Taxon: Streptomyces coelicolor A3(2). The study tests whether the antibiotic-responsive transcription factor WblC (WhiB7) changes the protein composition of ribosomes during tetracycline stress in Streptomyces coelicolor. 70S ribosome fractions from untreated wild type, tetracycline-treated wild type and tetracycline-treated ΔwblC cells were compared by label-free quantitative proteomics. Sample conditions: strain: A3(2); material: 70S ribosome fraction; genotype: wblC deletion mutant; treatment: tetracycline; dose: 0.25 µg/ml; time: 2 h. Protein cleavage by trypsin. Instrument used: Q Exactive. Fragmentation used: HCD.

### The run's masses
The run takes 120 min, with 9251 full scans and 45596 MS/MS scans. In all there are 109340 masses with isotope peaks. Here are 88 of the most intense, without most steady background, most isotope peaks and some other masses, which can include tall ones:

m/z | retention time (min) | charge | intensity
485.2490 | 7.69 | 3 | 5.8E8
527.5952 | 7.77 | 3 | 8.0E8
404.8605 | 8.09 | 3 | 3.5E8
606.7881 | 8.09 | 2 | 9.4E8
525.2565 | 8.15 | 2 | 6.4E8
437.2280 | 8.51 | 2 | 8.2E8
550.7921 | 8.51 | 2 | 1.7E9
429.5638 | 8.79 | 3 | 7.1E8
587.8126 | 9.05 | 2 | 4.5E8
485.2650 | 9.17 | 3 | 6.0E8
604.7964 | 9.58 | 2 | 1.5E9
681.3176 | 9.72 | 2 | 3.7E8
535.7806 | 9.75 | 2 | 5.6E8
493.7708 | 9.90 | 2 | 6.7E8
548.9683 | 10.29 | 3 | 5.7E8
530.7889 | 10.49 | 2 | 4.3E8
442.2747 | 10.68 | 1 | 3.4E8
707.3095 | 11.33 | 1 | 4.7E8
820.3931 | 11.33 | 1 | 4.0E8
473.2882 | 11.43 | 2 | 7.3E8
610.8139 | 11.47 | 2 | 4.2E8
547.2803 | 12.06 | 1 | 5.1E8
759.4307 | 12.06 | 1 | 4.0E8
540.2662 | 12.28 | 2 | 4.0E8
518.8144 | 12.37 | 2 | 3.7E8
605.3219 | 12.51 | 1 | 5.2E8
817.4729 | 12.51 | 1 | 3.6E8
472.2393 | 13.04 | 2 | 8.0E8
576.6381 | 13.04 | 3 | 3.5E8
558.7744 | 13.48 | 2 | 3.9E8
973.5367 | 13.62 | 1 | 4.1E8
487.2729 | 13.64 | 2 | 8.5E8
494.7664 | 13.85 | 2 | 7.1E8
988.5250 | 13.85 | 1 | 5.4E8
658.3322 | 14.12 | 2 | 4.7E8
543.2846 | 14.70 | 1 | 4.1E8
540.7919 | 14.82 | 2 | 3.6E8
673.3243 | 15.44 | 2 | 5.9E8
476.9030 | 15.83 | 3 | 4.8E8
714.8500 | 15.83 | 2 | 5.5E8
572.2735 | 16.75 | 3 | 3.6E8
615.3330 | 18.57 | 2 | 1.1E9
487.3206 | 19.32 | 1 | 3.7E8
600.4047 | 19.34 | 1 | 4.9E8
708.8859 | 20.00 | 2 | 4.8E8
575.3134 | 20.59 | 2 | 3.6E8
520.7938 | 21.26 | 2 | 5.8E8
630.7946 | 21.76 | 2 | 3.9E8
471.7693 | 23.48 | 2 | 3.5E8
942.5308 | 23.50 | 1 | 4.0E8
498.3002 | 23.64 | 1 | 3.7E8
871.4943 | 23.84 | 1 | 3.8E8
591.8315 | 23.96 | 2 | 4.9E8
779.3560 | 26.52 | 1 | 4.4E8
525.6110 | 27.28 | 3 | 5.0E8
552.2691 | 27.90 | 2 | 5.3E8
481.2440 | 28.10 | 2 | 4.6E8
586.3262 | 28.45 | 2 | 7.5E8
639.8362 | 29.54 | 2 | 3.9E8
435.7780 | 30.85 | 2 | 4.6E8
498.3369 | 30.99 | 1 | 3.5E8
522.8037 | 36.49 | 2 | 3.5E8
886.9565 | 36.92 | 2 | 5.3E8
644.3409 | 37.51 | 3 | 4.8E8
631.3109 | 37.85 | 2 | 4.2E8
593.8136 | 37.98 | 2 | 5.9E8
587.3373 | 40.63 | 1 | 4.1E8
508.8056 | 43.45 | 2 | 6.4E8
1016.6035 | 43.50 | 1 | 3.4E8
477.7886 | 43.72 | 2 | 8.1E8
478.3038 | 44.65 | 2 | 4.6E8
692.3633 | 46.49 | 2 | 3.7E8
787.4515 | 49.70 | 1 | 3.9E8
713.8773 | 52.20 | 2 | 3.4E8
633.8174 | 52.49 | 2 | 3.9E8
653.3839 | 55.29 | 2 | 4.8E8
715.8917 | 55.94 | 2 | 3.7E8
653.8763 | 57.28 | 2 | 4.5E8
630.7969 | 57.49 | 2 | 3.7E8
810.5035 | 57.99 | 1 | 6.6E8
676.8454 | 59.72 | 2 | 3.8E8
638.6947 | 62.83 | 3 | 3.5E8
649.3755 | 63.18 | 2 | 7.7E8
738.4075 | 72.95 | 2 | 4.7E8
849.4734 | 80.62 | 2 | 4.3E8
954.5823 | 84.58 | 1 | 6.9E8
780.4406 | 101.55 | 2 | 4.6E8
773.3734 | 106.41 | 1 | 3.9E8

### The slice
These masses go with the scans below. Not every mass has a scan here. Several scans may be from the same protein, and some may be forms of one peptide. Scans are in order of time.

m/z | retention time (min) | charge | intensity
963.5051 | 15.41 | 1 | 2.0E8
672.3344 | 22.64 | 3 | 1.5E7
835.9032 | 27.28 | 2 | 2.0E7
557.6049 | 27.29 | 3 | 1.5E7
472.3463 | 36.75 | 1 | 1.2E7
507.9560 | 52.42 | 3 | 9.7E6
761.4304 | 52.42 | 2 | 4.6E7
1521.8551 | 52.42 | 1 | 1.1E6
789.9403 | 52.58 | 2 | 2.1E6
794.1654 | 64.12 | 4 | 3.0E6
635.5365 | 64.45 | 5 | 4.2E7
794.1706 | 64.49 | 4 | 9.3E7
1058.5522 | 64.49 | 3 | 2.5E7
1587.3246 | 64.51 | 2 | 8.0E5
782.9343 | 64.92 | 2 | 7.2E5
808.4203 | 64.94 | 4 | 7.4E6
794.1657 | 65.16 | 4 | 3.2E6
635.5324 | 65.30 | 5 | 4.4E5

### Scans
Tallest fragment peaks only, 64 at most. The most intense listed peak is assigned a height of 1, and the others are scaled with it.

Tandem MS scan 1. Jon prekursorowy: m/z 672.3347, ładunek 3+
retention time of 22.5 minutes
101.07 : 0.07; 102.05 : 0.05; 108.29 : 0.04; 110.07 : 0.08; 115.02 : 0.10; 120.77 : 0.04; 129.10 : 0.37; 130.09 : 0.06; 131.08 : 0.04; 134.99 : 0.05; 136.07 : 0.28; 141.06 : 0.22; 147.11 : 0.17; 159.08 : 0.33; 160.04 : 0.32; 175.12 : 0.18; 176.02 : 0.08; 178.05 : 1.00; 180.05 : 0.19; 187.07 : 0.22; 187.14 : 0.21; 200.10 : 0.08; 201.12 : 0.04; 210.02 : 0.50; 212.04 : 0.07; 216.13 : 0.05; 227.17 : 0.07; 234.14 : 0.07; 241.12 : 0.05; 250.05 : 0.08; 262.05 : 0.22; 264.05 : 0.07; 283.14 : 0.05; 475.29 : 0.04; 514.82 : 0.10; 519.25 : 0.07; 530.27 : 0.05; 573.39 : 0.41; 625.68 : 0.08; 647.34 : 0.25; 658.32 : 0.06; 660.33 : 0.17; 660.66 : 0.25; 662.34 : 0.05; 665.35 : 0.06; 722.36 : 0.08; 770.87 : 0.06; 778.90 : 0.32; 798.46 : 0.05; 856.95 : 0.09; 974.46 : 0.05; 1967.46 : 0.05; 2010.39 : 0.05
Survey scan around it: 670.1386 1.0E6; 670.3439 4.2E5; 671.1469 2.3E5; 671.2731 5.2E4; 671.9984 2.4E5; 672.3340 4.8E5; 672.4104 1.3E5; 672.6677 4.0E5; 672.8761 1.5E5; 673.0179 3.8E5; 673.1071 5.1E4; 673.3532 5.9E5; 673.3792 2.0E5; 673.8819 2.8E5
Candidate sequences: {"GEDGVLNVTRPNDERQSK picked at isotope +1": "good"}
Source protein: Large ribosomal subunit protein uL6 (rplF, P46786)
Matched peaks: y1 (147.11); y2 (234.14); y5 (647.34); y12 2+ (722.36); y13 2+ (778.90); y15 2+ (856.95); b2 (187.07); y1-H2O (129.10); y1-NH3 (130.09); y2-H2O (216.13); a2 (159.08); immonium Q (101.07); immonium E (102.05)

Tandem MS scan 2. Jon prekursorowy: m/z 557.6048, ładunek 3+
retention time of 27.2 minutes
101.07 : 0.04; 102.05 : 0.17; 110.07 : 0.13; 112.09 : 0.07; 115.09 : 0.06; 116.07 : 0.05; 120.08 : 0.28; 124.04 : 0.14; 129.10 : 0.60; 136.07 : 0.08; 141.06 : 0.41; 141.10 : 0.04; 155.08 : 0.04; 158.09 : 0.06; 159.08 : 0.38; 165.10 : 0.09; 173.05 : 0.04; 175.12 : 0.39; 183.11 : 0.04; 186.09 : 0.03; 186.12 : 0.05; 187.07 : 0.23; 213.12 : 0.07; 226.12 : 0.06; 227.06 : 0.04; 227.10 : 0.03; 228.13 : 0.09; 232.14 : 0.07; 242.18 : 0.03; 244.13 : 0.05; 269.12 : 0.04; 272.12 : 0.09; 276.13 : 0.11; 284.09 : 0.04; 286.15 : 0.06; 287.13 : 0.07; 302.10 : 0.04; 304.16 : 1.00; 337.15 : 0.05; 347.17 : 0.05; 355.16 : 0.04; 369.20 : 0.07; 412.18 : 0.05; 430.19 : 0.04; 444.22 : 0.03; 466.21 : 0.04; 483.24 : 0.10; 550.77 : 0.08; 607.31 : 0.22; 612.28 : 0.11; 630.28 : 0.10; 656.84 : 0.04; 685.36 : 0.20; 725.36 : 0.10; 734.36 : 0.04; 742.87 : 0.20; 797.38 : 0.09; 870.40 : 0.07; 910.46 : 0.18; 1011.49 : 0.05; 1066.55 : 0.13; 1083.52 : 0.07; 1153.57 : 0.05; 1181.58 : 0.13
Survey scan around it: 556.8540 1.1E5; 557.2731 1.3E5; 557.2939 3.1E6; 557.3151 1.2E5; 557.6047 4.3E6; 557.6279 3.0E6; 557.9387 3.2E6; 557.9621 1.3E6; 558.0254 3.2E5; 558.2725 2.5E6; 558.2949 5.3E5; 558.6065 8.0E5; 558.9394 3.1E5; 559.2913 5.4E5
Candidate sequences: {"GEDGVLNVTRPNDER": "firm"}
Source protein: Large ribosomal subunit protein uL6 (rplF, P46786)
Matched peaks: y1 (175.12); y2 (304.16); y5 (630.28); y7 2+ (444.22); y9 2+ (550.77); y10 2+ (607.31); y11 2+ (656.84); y12 2+ (685.36); y13 2+ (742.87); b2 (187.07); b3 (302.10); y1-NH3 (158.09); y2-H2O (286.15); y2-NH3 (287.13); y7-NH3 (870.40); y13-NH3 2+ (734.36); b3-H2O (284.09); a2 (159.08); int(DG) (173.05); int(LN) (228.13); int(DGV) (272.12); immonium E (102.05); immonium R-NH3 (112.09)

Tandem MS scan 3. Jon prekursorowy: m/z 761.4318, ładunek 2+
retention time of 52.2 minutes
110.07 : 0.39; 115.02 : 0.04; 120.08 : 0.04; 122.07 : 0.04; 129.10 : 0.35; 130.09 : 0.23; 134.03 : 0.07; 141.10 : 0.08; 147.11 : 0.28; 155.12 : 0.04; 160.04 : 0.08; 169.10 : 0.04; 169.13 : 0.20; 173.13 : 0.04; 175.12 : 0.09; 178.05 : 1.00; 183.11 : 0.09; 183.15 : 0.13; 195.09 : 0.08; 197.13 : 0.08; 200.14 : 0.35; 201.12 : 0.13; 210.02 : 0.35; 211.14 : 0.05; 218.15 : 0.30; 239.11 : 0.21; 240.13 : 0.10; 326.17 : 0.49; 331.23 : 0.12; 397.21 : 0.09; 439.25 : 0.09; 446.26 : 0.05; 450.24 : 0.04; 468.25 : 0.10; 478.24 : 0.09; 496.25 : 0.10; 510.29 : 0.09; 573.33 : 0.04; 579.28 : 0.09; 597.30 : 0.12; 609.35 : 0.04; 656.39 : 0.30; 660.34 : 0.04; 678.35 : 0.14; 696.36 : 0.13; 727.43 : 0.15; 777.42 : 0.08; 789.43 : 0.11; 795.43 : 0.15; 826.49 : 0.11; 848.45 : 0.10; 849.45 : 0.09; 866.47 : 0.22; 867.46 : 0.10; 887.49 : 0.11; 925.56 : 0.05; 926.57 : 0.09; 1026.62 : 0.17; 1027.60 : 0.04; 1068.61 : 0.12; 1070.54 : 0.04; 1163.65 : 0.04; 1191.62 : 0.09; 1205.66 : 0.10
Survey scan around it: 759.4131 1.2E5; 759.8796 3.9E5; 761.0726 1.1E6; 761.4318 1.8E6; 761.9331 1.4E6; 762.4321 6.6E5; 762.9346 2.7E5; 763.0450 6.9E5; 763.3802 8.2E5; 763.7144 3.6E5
Candidate sequences: {"GSLTHTVVAPIDIAK": "firm"}
Source protein: Large ribosomal subunit protein uL6 (rplF, P46786)
Matched peaks: y1 (147.11); y2 (218.15); y3 (331.23); y4 (446.26); y6 (656.39); y7 (727.43); y8 (826.49); y9 (925.56); y10 (1026.62); b5 (496.25); b6 (597.30); b7 (696.36); b8 (795.43); b9 (866.47); b12 (1191.62); y1-H2O (129.10); y1-NH3 (130.09); y2-H2O (200.14); y2-NH3 (201.12); y11-H2O 2+ (573.33); b3-H2O (240.13); b5-H2O (478.24); b6-H2O (579.28); b7-H2O (678.35); b8-H2O (777.42); b9-H2O (848.45); a5 (468.25); int(AP-CO) (141.10); int(AP) (169.10); int(PI-CO) (183.15); int(PI) (211.14); int(TH) (239.11); int(PID) (326.17); int(APID) (397.21); int(PIDI) (439.25); int(PIDIA) (510.29); immonium H (110.07)

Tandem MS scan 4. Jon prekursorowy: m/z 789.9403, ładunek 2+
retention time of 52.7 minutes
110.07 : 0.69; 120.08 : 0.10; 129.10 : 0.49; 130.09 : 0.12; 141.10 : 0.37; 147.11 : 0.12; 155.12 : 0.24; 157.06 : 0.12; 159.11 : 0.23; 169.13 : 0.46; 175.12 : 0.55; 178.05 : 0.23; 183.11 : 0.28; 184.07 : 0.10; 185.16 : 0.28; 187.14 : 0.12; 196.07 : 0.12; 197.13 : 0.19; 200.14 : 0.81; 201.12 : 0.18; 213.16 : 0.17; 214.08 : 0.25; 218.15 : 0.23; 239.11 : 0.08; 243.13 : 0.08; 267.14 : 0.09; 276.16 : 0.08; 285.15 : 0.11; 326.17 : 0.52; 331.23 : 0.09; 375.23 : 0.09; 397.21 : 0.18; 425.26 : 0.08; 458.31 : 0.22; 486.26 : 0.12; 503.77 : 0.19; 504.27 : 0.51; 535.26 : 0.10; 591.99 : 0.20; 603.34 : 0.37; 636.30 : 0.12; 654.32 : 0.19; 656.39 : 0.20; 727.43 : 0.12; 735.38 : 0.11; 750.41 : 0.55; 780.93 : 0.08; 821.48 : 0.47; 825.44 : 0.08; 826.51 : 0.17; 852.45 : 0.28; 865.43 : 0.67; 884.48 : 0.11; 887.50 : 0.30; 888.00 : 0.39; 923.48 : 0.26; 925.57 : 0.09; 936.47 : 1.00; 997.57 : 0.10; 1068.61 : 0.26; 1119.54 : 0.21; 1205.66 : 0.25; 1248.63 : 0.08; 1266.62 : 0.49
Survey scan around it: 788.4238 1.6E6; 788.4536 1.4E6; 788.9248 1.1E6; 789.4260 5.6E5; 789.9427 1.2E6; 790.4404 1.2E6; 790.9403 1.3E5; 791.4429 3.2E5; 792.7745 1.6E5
Candidate sequences: {"GSLTH(cam)TVVAPIDIAK": "speculative", "(cam)-GSLTHTVVAPIDIAK": "speculative"}
Same sequence; the site is what is uncertain.
Source protein: Large ribosomal subunit protein uL6 (rplF, P46786), if the peptide is right
Matched peaks (top candidate): y1 (147.11); y2 (218.15); y3 (331.23); y6 (656.39); y7 (727.43); y8 (826.51); y9 (925.57); b6 (654.32); b8 (852.45); b9 (923.48); y1-H2O (129.10); y1-NH3 (130.09); y2-H2O (200.14); y2-NH3 (201.12); b5-H2O (535.26); b6-H2O (636.30); b7-H2O (735.38); immonium H (110.07)

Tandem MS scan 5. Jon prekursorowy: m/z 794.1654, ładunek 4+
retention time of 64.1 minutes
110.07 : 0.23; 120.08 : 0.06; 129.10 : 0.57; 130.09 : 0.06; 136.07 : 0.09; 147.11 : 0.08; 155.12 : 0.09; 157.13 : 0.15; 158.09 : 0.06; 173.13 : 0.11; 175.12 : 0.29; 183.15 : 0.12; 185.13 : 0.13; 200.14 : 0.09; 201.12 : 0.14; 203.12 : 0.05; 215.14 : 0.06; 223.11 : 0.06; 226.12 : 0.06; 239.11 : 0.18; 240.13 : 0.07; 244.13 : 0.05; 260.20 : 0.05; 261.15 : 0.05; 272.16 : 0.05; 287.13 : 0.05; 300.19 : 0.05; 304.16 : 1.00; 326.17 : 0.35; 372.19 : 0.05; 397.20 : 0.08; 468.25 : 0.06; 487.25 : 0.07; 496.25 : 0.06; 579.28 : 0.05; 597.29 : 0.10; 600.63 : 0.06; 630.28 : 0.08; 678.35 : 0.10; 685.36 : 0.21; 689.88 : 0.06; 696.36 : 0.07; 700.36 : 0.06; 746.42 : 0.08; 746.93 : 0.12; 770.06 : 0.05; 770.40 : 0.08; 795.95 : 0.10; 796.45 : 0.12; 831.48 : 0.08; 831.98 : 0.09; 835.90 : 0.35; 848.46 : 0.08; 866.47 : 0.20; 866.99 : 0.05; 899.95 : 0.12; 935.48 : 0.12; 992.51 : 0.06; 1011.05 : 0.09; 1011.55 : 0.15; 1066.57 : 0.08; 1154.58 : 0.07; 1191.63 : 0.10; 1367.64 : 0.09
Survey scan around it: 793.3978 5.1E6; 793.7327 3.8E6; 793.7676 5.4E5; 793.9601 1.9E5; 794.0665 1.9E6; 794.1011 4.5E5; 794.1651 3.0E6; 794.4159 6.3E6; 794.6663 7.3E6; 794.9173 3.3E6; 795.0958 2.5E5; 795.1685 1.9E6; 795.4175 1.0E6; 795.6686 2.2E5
Relative to scan 2, this peptide measures about 1502.84 Da heavier. The peaks in common include that scan's y1, y2, y5 and y12 2+.
Candidate sequences: {"GSLTHTVVAPIDIAKGEDGVLNVTRPNDER": "good"}
Source protein: Large ribosomal subunit protein uL6 (rplF, P46786)
Matched peaks: y1 (175.12); y2 (304.16); y5 (630.28); y12 2+ (685.36); y15 2+ (835.90); y16 2+ (899.95); y17 2+ (935.48); y21 2+ (1154.58); y21 3+ (770.06); b5 (496.25); b6 (597.29); b7 (696.36); b9 (866.47); b12 (1191.63); y1-NH3 (158.09); y2-NH3 (287.13); b3-H2O (240.13); b6-H2O (579.28); b7-H2O (678.35); b9-H2O (848.46); a5 (468.25); int(IA-CO) (157.13); int(SL-CO) (173.13); int(IA) (185.13); int(AK) (200.14); int(SL) (201.12); int(LT) (215.14); int(TH) (239.11); int(TVV) (300.19); int(PID) (326.17); int(APID) (397.20); immonium H (110.07); y21 3+ isotope (770.40)

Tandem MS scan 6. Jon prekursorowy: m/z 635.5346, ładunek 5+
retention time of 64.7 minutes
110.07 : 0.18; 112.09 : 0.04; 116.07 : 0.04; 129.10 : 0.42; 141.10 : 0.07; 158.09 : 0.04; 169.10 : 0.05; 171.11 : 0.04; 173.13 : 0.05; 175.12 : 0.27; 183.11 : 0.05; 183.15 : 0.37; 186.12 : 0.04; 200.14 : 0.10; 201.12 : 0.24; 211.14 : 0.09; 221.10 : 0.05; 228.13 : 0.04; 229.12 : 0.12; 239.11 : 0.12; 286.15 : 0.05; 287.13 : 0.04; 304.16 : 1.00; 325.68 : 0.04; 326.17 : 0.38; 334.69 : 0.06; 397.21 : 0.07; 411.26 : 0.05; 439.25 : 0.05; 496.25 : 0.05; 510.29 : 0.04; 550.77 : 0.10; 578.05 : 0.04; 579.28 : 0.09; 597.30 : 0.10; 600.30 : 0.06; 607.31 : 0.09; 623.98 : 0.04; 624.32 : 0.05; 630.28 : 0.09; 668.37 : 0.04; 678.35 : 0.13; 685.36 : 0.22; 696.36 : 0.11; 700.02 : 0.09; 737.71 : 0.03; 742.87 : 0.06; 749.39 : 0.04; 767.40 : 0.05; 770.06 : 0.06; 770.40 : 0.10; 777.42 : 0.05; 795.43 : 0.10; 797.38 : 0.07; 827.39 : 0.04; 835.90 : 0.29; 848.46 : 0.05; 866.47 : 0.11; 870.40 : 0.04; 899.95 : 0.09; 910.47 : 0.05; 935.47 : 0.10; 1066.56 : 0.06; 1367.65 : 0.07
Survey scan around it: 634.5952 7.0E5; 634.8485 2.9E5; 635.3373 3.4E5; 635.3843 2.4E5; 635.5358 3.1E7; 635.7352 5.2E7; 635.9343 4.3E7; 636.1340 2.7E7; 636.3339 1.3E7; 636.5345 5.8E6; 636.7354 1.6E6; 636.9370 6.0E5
Same neutral mass as scan 5, at another charge. Shared peaks include that scan's y1, y2, y5, y12 2+, y15 2+, y16 2+, y17 2+ and y21 3+.
Candidate sequences: {"GSLTHTVVAPIDIAKGEDGVLNVTRPNDER": "firm"}
Source protein: Large ribosomal subunit protein uL6 (rplF, P46786)
Matched peaks: y1 (175.12); y2 (304.16); y5 (630.28); y9 2+ (550.77); y10 2+ (607.31); y12 2+ (685.36); y13 2+ (742.87); y15 2+ (835.90); y16 2+ (899.95); y16 3+ (600.30); y17 2+ (935.47); y17 3+ (623.98); y19 3+ (700.02); y20 3+ (737.71); y21 3+ (770.06); b5 (496.25); b6 (597.30); b7 (696.36); b8 (795.43); b9 (866.47); y1-NH3 (158.09); y2-H2O (286.15); y2-NH3 (287.13); y7-NH3 (870.40); y15-NH3 2+ (827.39); b6-H2O (579.28); b7-H2O (678.35); b8-H2O (777.42); b9-H2O (848.46); a7 (668.37); int(AP-CO) (141.10); int(AP) (169.10); int(VA) (171.11); int(SL-CO) (173.13); int(SL-H2O) (183.11); int(PI-CO) (183.15); int(KG) (186.12); int(AK) (200.14); int(SL) (201.12); int(PI) (211.14); int(TH-H2O) (221.10); int(LN) (228.13); int(ID) (229.12); int(TH) (239.11); int(PID) (326.17); int(APID) (397.21); int(PIDI) (439.25); int(PIDIA) (510.29); immonium H (110.07); immonium R-NH3 (112.09); y17 3+ isotope (624.32); y21 3+ isotope (770.40)

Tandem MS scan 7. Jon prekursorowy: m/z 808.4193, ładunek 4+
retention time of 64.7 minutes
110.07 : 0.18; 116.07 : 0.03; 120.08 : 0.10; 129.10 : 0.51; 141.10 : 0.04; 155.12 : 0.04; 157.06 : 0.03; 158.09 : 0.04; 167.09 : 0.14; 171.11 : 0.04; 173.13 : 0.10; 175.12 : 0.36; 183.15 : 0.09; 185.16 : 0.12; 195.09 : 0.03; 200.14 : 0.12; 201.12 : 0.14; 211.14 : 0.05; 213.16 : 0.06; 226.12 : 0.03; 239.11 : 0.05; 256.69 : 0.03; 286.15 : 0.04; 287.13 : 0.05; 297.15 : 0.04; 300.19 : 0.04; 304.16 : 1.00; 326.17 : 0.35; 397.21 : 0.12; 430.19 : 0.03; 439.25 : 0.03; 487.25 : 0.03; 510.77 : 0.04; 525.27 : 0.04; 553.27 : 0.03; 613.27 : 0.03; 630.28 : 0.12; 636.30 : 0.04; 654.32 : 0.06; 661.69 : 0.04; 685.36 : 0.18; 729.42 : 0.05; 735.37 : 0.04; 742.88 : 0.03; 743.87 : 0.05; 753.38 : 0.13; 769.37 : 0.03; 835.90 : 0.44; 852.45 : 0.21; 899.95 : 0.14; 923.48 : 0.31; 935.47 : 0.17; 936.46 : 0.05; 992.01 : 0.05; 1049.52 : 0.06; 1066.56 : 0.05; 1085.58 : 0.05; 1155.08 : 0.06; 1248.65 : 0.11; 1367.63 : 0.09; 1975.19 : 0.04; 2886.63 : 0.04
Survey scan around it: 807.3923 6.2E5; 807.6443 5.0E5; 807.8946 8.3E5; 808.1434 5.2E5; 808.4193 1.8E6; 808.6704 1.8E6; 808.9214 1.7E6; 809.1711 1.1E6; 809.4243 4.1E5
Relative to scan 6, the neutral mass is about 57.01 Da heavier. The peaks in common include scan 6's y1, y2, y5, y12 2+, y13 2+, y15 2+, y16 2+ and y17 2+. Moved by the same mass: scan 6's b5 to 553.27, b6 to 654.32, b7 to 753.38, b8 to 852.45, b9 to 923.48.
Candidate sequences: {"(cam)-GSLTHTVVAPIDIAKGEDGVLNVTRPNDER": "fair"}
Source protein: Large ribosomal subunit protein uL6 (rplF, P46786), if the peptide is right
Matched peaks: y1 (175.12); y2 (304.16); y5 (630.28); y12 2+ (685.36); y13 2+ (742.88); y15 2+ (835.90); y16 2+ (899.95); y17 2+ (935.47); y18 2+ (992.01); y18 3+ (661.69); y19 2+ (1049.52); b5 (553.27); b6 (654.32); b7 (753.38); b8 (852.45); b9 (923.48); b10 2+ (510.77); b12 (1248.65); y1-NH3 (158.09); y2-H2O (286.15); y2-NH3 (287.13); b3-H2O (297.15); b6-H2O (636.30); b7-H2O (735.37); a5 (525.27); int(VA) (171.11); int(SL-CO) (173.13); int(PI-CO) (183.15); int(VL-CO) (185.16); int(AK) (200.14); int(SL) (201.12); int(PI) (211.14); int(VL) (213.16); int(TH) (239.11); int(TVV) (300.19); int(PID) (326.17); int(APID) (397.21); int(KGED) (430.19); immonium H (110.07)

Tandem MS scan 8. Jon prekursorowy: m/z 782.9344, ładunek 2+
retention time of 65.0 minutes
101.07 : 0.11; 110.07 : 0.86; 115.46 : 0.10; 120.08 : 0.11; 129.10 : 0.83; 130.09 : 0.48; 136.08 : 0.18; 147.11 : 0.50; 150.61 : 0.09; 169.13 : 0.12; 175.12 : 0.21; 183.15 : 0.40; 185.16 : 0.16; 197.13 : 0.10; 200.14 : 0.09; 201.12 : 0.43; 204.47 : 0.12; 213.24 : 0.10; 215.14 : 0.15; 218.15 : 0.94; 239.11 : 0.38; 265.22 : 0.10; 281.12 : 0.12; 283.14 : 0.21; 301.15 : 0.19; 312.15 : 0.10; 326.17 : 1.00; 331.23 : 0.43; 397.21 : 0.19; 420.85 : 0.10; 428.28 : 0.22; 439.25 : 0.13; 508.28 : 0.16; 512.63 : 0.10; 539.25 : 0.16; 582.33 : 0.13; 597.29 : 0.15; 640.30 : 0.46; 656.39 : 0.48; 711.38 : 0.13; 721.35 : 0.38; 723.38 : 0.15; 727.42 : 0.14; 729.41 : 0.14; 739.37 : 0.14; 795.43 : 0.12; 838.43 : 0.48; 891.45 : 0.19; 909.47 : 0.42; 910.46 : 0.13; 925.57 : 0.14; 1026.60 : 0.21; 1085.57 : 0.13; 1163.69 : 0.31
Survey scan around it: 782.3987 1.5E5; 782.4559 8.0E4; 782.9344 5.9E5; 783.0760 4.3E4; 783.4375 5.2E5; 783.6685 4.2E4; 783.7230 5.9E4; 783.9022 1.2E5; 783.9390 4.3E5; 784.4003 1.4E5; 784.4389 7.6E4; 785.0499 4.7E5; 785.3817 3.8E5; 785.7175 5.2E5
Against scan 3, this peptide measures about 43.01 Da heavier. Recurring here: scan 3's y1, y2, y3, y6, y7, y9 and y10. Shifted by that mass: that scan's b5 to 539.25, b6 to 640.30, b7 to 739.37, b8 to 838.43, b9 to 909.47.
Candidate sequences: {"(carb)-GSLTHTVVAPIDIAK": "good"}
Source protein: Large ribosomal subunit protein uL6 (rplF, P46786)
Matched peaks: y1 (147.11); y2 (218.15); y3 (331.23); y6 (656.39); y7 (727.42); y9 (925.57); y10 (1026.60); y11 2+ (582.33); b3 (301.15); b5 (539.25); b6 (640.30); b7 (739.37); b8 (838.43); b9 (909.47); y1-H2O (129.10); y1-NH3 (130.09); y2-H2O (200.14); y2-NH3 (201.12); b3-H2O (283.14); b7-H2O (721.35); b9-H2O (891.45); int(LT-H2O) (197.13); int(LT) (215.14); int(TH) (239.11); int(PID) (326.17); int(APID) (397.21); int(PIDI) (439.25); immonium H (110.07)

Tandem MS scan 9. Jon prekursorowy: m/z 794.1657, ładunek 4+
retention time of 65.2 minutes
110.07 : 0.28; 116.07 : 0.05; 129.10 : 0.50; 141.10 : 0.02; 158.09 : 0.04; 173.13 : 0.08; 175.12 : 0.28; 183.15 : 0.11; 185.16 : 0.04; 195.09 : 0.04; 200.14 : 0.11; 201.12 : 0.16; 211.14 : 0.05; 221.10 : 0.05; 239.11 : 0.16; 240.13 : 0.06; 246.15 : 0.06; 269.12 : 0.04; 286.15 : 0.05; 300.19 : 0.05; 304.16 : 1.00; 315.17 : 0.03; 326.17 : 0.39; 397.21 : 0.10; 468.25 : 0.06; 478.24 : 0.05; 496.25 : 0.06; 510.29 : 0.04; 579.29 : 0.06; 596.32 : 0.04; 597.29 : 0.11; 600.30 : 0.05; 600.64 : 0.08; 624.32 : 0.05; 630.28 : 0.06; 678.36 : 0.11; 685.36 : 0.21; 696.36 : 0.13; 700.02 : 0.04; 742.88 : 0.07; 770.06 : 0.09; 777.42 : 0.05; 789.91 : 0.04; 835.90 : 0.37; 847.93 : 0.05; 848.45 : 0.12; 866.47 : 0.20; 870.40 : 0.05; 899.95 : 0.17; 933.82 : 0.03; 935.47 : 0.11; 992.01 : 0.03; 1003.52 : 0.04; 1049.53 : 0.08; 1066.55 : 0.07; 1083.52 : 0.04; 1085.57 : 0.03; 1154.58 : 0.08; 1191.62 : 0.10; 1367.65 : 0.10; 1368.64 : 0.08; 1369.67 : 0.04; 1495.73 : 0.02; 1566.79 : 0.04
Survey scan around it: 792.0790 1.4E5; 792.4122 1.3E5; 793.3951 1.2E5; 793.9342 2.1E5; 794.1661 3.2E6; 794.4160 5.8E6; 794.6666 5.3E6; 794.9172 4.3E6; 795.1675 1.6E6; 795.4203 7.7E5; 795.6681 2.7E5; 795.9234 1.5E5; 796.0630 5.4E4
The same precursor as scan 5. Recurring here: that scan's y2, y5, y12 2+, y15 2+, y16 2+, y17 2+, y21 2+ and y21 3+.
Candidate sequences: {"GSLTHTVVAPIDIAKGEDGVLNVTRPNDER": "good"}
Source protein: Large ribosomal subunit protein uL6 (rplF, P46786)
Matched peaks: y1 (175.12); y2 (304.16); y5 (630.28); y12 2+ (685.36); y13 2+ (742.88); y15 2+ (835.90); y16 2+ (899.95); y16 3+ (600.30); y17 2+ (935.47); y18 2+ (992.01); y19 2+ (1049.53); y19 3+ (700.02); y21 2+ (1154.58); y21 3+ (770.06); b5 (496.25); b6 (597.29); b7 (696.36); b9 (866.47); b12 (1191.62); b12 2+ (596.32); y1-NH3 (158.09); y2-H2O (286.15); y7-NH3 (870.40); y9-NH3 (1083.52); b3-H2O (240.13); b5-H2O (478.24); b6-H2O (579.29); b7-H2O (678.36); b8-H2O (777.42); b9-H2O (848.45); b22-H2O 2+ (1085.57); a5 (468.25); precursor-NH3 4+ (789.91); int(SL-CO) (173.13); int(PI-CO) (183.15); int(AK) (200.14); int(SL) (201.12); int(PI) (211.14); int(TH-H2O) (221.10); int(TH) (239.11); int(TVV) (300.19); int(KGE) (315.17); int(PID) (326.17); int(APID) (397.21); int(PIDIA) (510.29); immonium H (110.07); y16 3+ isotope (600.64)

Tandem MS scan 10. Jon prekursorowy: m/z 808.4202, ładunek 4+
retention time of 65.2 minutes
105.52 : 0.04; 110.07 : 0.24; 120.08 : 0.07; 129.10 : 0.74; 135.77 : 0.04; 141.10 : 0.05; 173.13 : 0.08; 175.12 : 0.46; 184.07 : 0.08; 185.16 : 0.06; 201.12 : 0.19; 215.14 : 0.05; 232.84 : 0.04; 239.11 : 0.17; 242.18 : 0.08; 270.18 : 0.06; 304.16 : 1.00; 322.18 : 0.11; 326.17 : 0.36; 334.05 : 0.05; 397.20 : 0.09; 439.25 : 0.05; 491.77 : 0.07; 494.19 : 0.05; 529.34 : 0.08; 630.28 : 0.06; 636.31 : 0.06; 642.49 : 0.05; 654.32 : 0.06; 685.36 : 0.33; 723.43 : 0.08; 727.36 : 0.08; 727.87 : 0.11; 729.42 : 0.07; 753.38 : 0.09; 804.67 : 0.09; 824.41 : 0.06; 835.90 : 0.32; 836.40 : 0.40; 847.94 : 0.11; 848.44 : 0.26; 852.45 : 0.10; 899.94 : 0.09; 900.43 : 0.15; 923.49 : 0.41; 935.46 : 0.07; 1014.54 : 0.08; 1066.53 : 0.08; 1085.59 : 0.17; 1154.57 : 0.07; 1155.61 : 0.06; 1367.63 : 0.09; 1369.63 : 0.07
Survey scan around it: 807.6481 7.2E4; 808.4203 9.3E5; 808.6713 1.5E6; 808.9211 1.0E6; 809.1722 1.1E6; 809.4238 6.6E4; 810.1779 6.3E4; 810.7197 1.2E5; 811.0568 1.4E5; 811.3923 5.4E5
Candidate sequences: {"(cam)-GSLTHTVVAPIDIAKGEDGVLNVTRPNDER": "speculative", "GSLTH(cam)TVVAPIDIAKGEDGVLNVTRPNDER": "speculative"}
Same sequence; the site is what is uncertain.
Source protein: Large ribosomal subunit protein uL6 (rplF, P46786), if the peptide is right
Matched peaks (top candidate): y1 (175.12); y2 (304.16); y5 (630.28); y12 2+ (685.36); y15 2+ (835.90); y16 2+ (899.94); y17 2+ (935.46); y21 2+ (1154.57); b6 (654.32); b7 (753.38); b8 (852.45); b9 (923.49); b2-H2O (184.07); b6-H2O (636.31); int(SL-CO) (173.13); int(SL) (201.12); int(LT) (215.14); int(TH) (239.11); int(VVA) (270.18); int(PID) (326.17); int(APID) (397.20); int(PIDI) (439.25); immonium H (110.07); y15 2+ isotope (836.40)

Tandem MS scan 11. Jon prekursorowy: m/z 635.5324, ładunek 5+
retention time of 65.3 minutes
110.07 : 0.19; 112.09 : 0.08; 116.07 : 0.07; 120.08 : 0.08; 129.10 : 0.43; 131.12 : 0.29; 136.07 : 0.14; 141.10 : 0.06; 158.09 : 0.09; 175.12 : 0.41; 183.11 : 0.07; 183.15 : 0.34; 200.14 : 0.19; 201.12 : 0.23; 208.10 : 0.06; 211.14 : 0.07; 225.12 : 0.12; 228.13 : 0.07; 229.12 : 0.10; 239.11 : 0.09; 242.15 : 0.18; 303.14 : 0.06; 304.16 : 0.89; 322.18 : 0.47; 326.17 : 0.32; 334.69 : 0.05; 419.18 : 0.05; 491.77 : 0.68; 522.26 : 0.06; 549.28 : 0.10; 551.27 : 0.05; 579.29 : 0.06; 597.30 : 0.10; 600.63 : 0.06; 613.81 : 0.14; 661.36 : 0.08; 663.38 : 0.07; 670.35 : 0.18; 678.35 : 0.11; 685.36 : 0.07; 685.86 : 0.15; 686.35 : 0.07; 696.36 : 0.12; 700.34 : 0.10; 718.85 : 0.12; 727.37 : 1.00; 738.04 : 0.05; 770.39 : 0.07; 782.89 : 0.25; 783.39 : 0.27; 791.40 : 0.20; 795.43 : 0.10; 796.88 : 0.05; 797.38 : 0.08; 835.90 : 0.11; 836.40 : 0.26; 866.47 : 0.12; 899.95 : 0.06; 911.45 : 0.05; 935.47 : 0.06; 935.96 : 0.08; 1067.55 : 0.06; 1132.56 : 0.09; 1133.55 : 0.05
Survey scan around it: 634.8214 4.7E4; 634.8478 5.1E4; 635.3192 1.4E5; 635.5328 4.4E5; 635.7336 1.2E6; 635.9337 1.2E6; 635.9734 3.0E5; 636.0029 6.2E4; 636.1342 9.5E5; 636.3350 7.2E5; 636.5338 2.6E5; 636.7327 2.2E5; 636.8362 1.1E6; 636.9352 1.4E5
Same neutral mass as scan 5, in a different charge state. Shared peaks include scan 5's b7, b9, y1, y2, y12 2+, y15 2+, y16 2+ and y17 2+.
Candidate sequences: {"GSLTHTVVAPIDIAKGEDGVLNVTRPNDER": "good"}
Source protein: Large ribosomal subunit protein uL6 (rplF, P46786)
Matched peaks: y1 (175.12); y2 (304.16); y3 (419.18); y12 2+ (685.36); y15 2+ (835.90); y16 2+ (899.95); y17 2+ (935.47); b6 (597.30); b7 (696.36); b8 (795.43); b9 (866.47); y1-NH3 (158.09); b6-H2O (579.29); b7-H2O (678.35); int(PID) (326.17); immonium H (110.07); immonium R-NH3 (112.09)

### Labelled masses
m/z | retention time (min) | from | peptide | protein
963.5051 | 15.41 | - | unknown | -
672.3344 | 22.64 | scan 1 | GEDGVLNVTRPNDERQSK picked at isotope +1 | rplF
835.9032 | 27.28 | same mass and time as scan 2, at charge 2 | GEDGVLNVTRPNDER | rplF
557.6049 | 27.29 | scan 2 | GEDGVLNVTRPNDER | rplF
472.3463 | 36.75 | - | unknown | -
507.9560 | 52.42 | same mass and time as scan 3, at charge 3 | GSLTHTVVAPIDIAK | rplF
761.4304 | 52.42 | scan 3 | GSLTHTVVAPIDIAK | rplF
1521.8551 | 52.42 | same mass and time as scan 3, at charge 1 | GSLTHTVVAPIDIAK | rplF
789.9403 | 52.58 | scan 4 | GSLTH(cam)TVVAPIDIAK (only a guess) | rplF, if the peptide is right
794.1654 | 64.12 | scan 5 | GSLTHTVVAPIDIAKGEDGVLNVTRPNDER | rplF
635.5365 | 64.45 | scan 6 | GSLTHTVVAPIDIAKGEDGVLNVTRPNDER | rplF
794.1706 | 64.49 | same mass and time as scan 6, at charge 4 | GSLTHTVVAPIDIAKGEDGVLNVTRPNDER | rplF
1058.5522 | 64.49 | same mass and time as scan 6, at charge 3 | GSLTHTVVAPIDIAKGEDGVLNVTRPNDER | rplF
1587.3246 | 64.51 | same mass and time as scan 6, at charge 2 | GSLTHTVVAPIDIAKGEDGVLNVTRPNDER | rplF
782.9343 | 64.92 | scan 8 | (carb)-GSLTHTVVAPIDIAK | rplF
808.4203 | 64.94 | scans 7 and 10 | (cam)-GSLTHTVVAPIDIAKGEDGVLNVTRPNDER (uncertain) | rplF, if the peptide is right
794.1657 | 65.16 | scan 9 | GSLTHTVVAPIDIAKGEDGVLNVTRPNDER | rplF
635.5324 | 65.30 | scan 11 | GSLTHTVVAPIDIAKGEDGVLNVTRPNDER | rplF

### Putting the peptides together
- Scans 1, 2, 3, 5, 6, 8, 9 and 11: 4 peptides of Large ribosomal subunit protein uL6 (rplF, P46786). These scans cover residues 31-63 of its 179 residues. Scans 4, 7 and 10 may belong here too.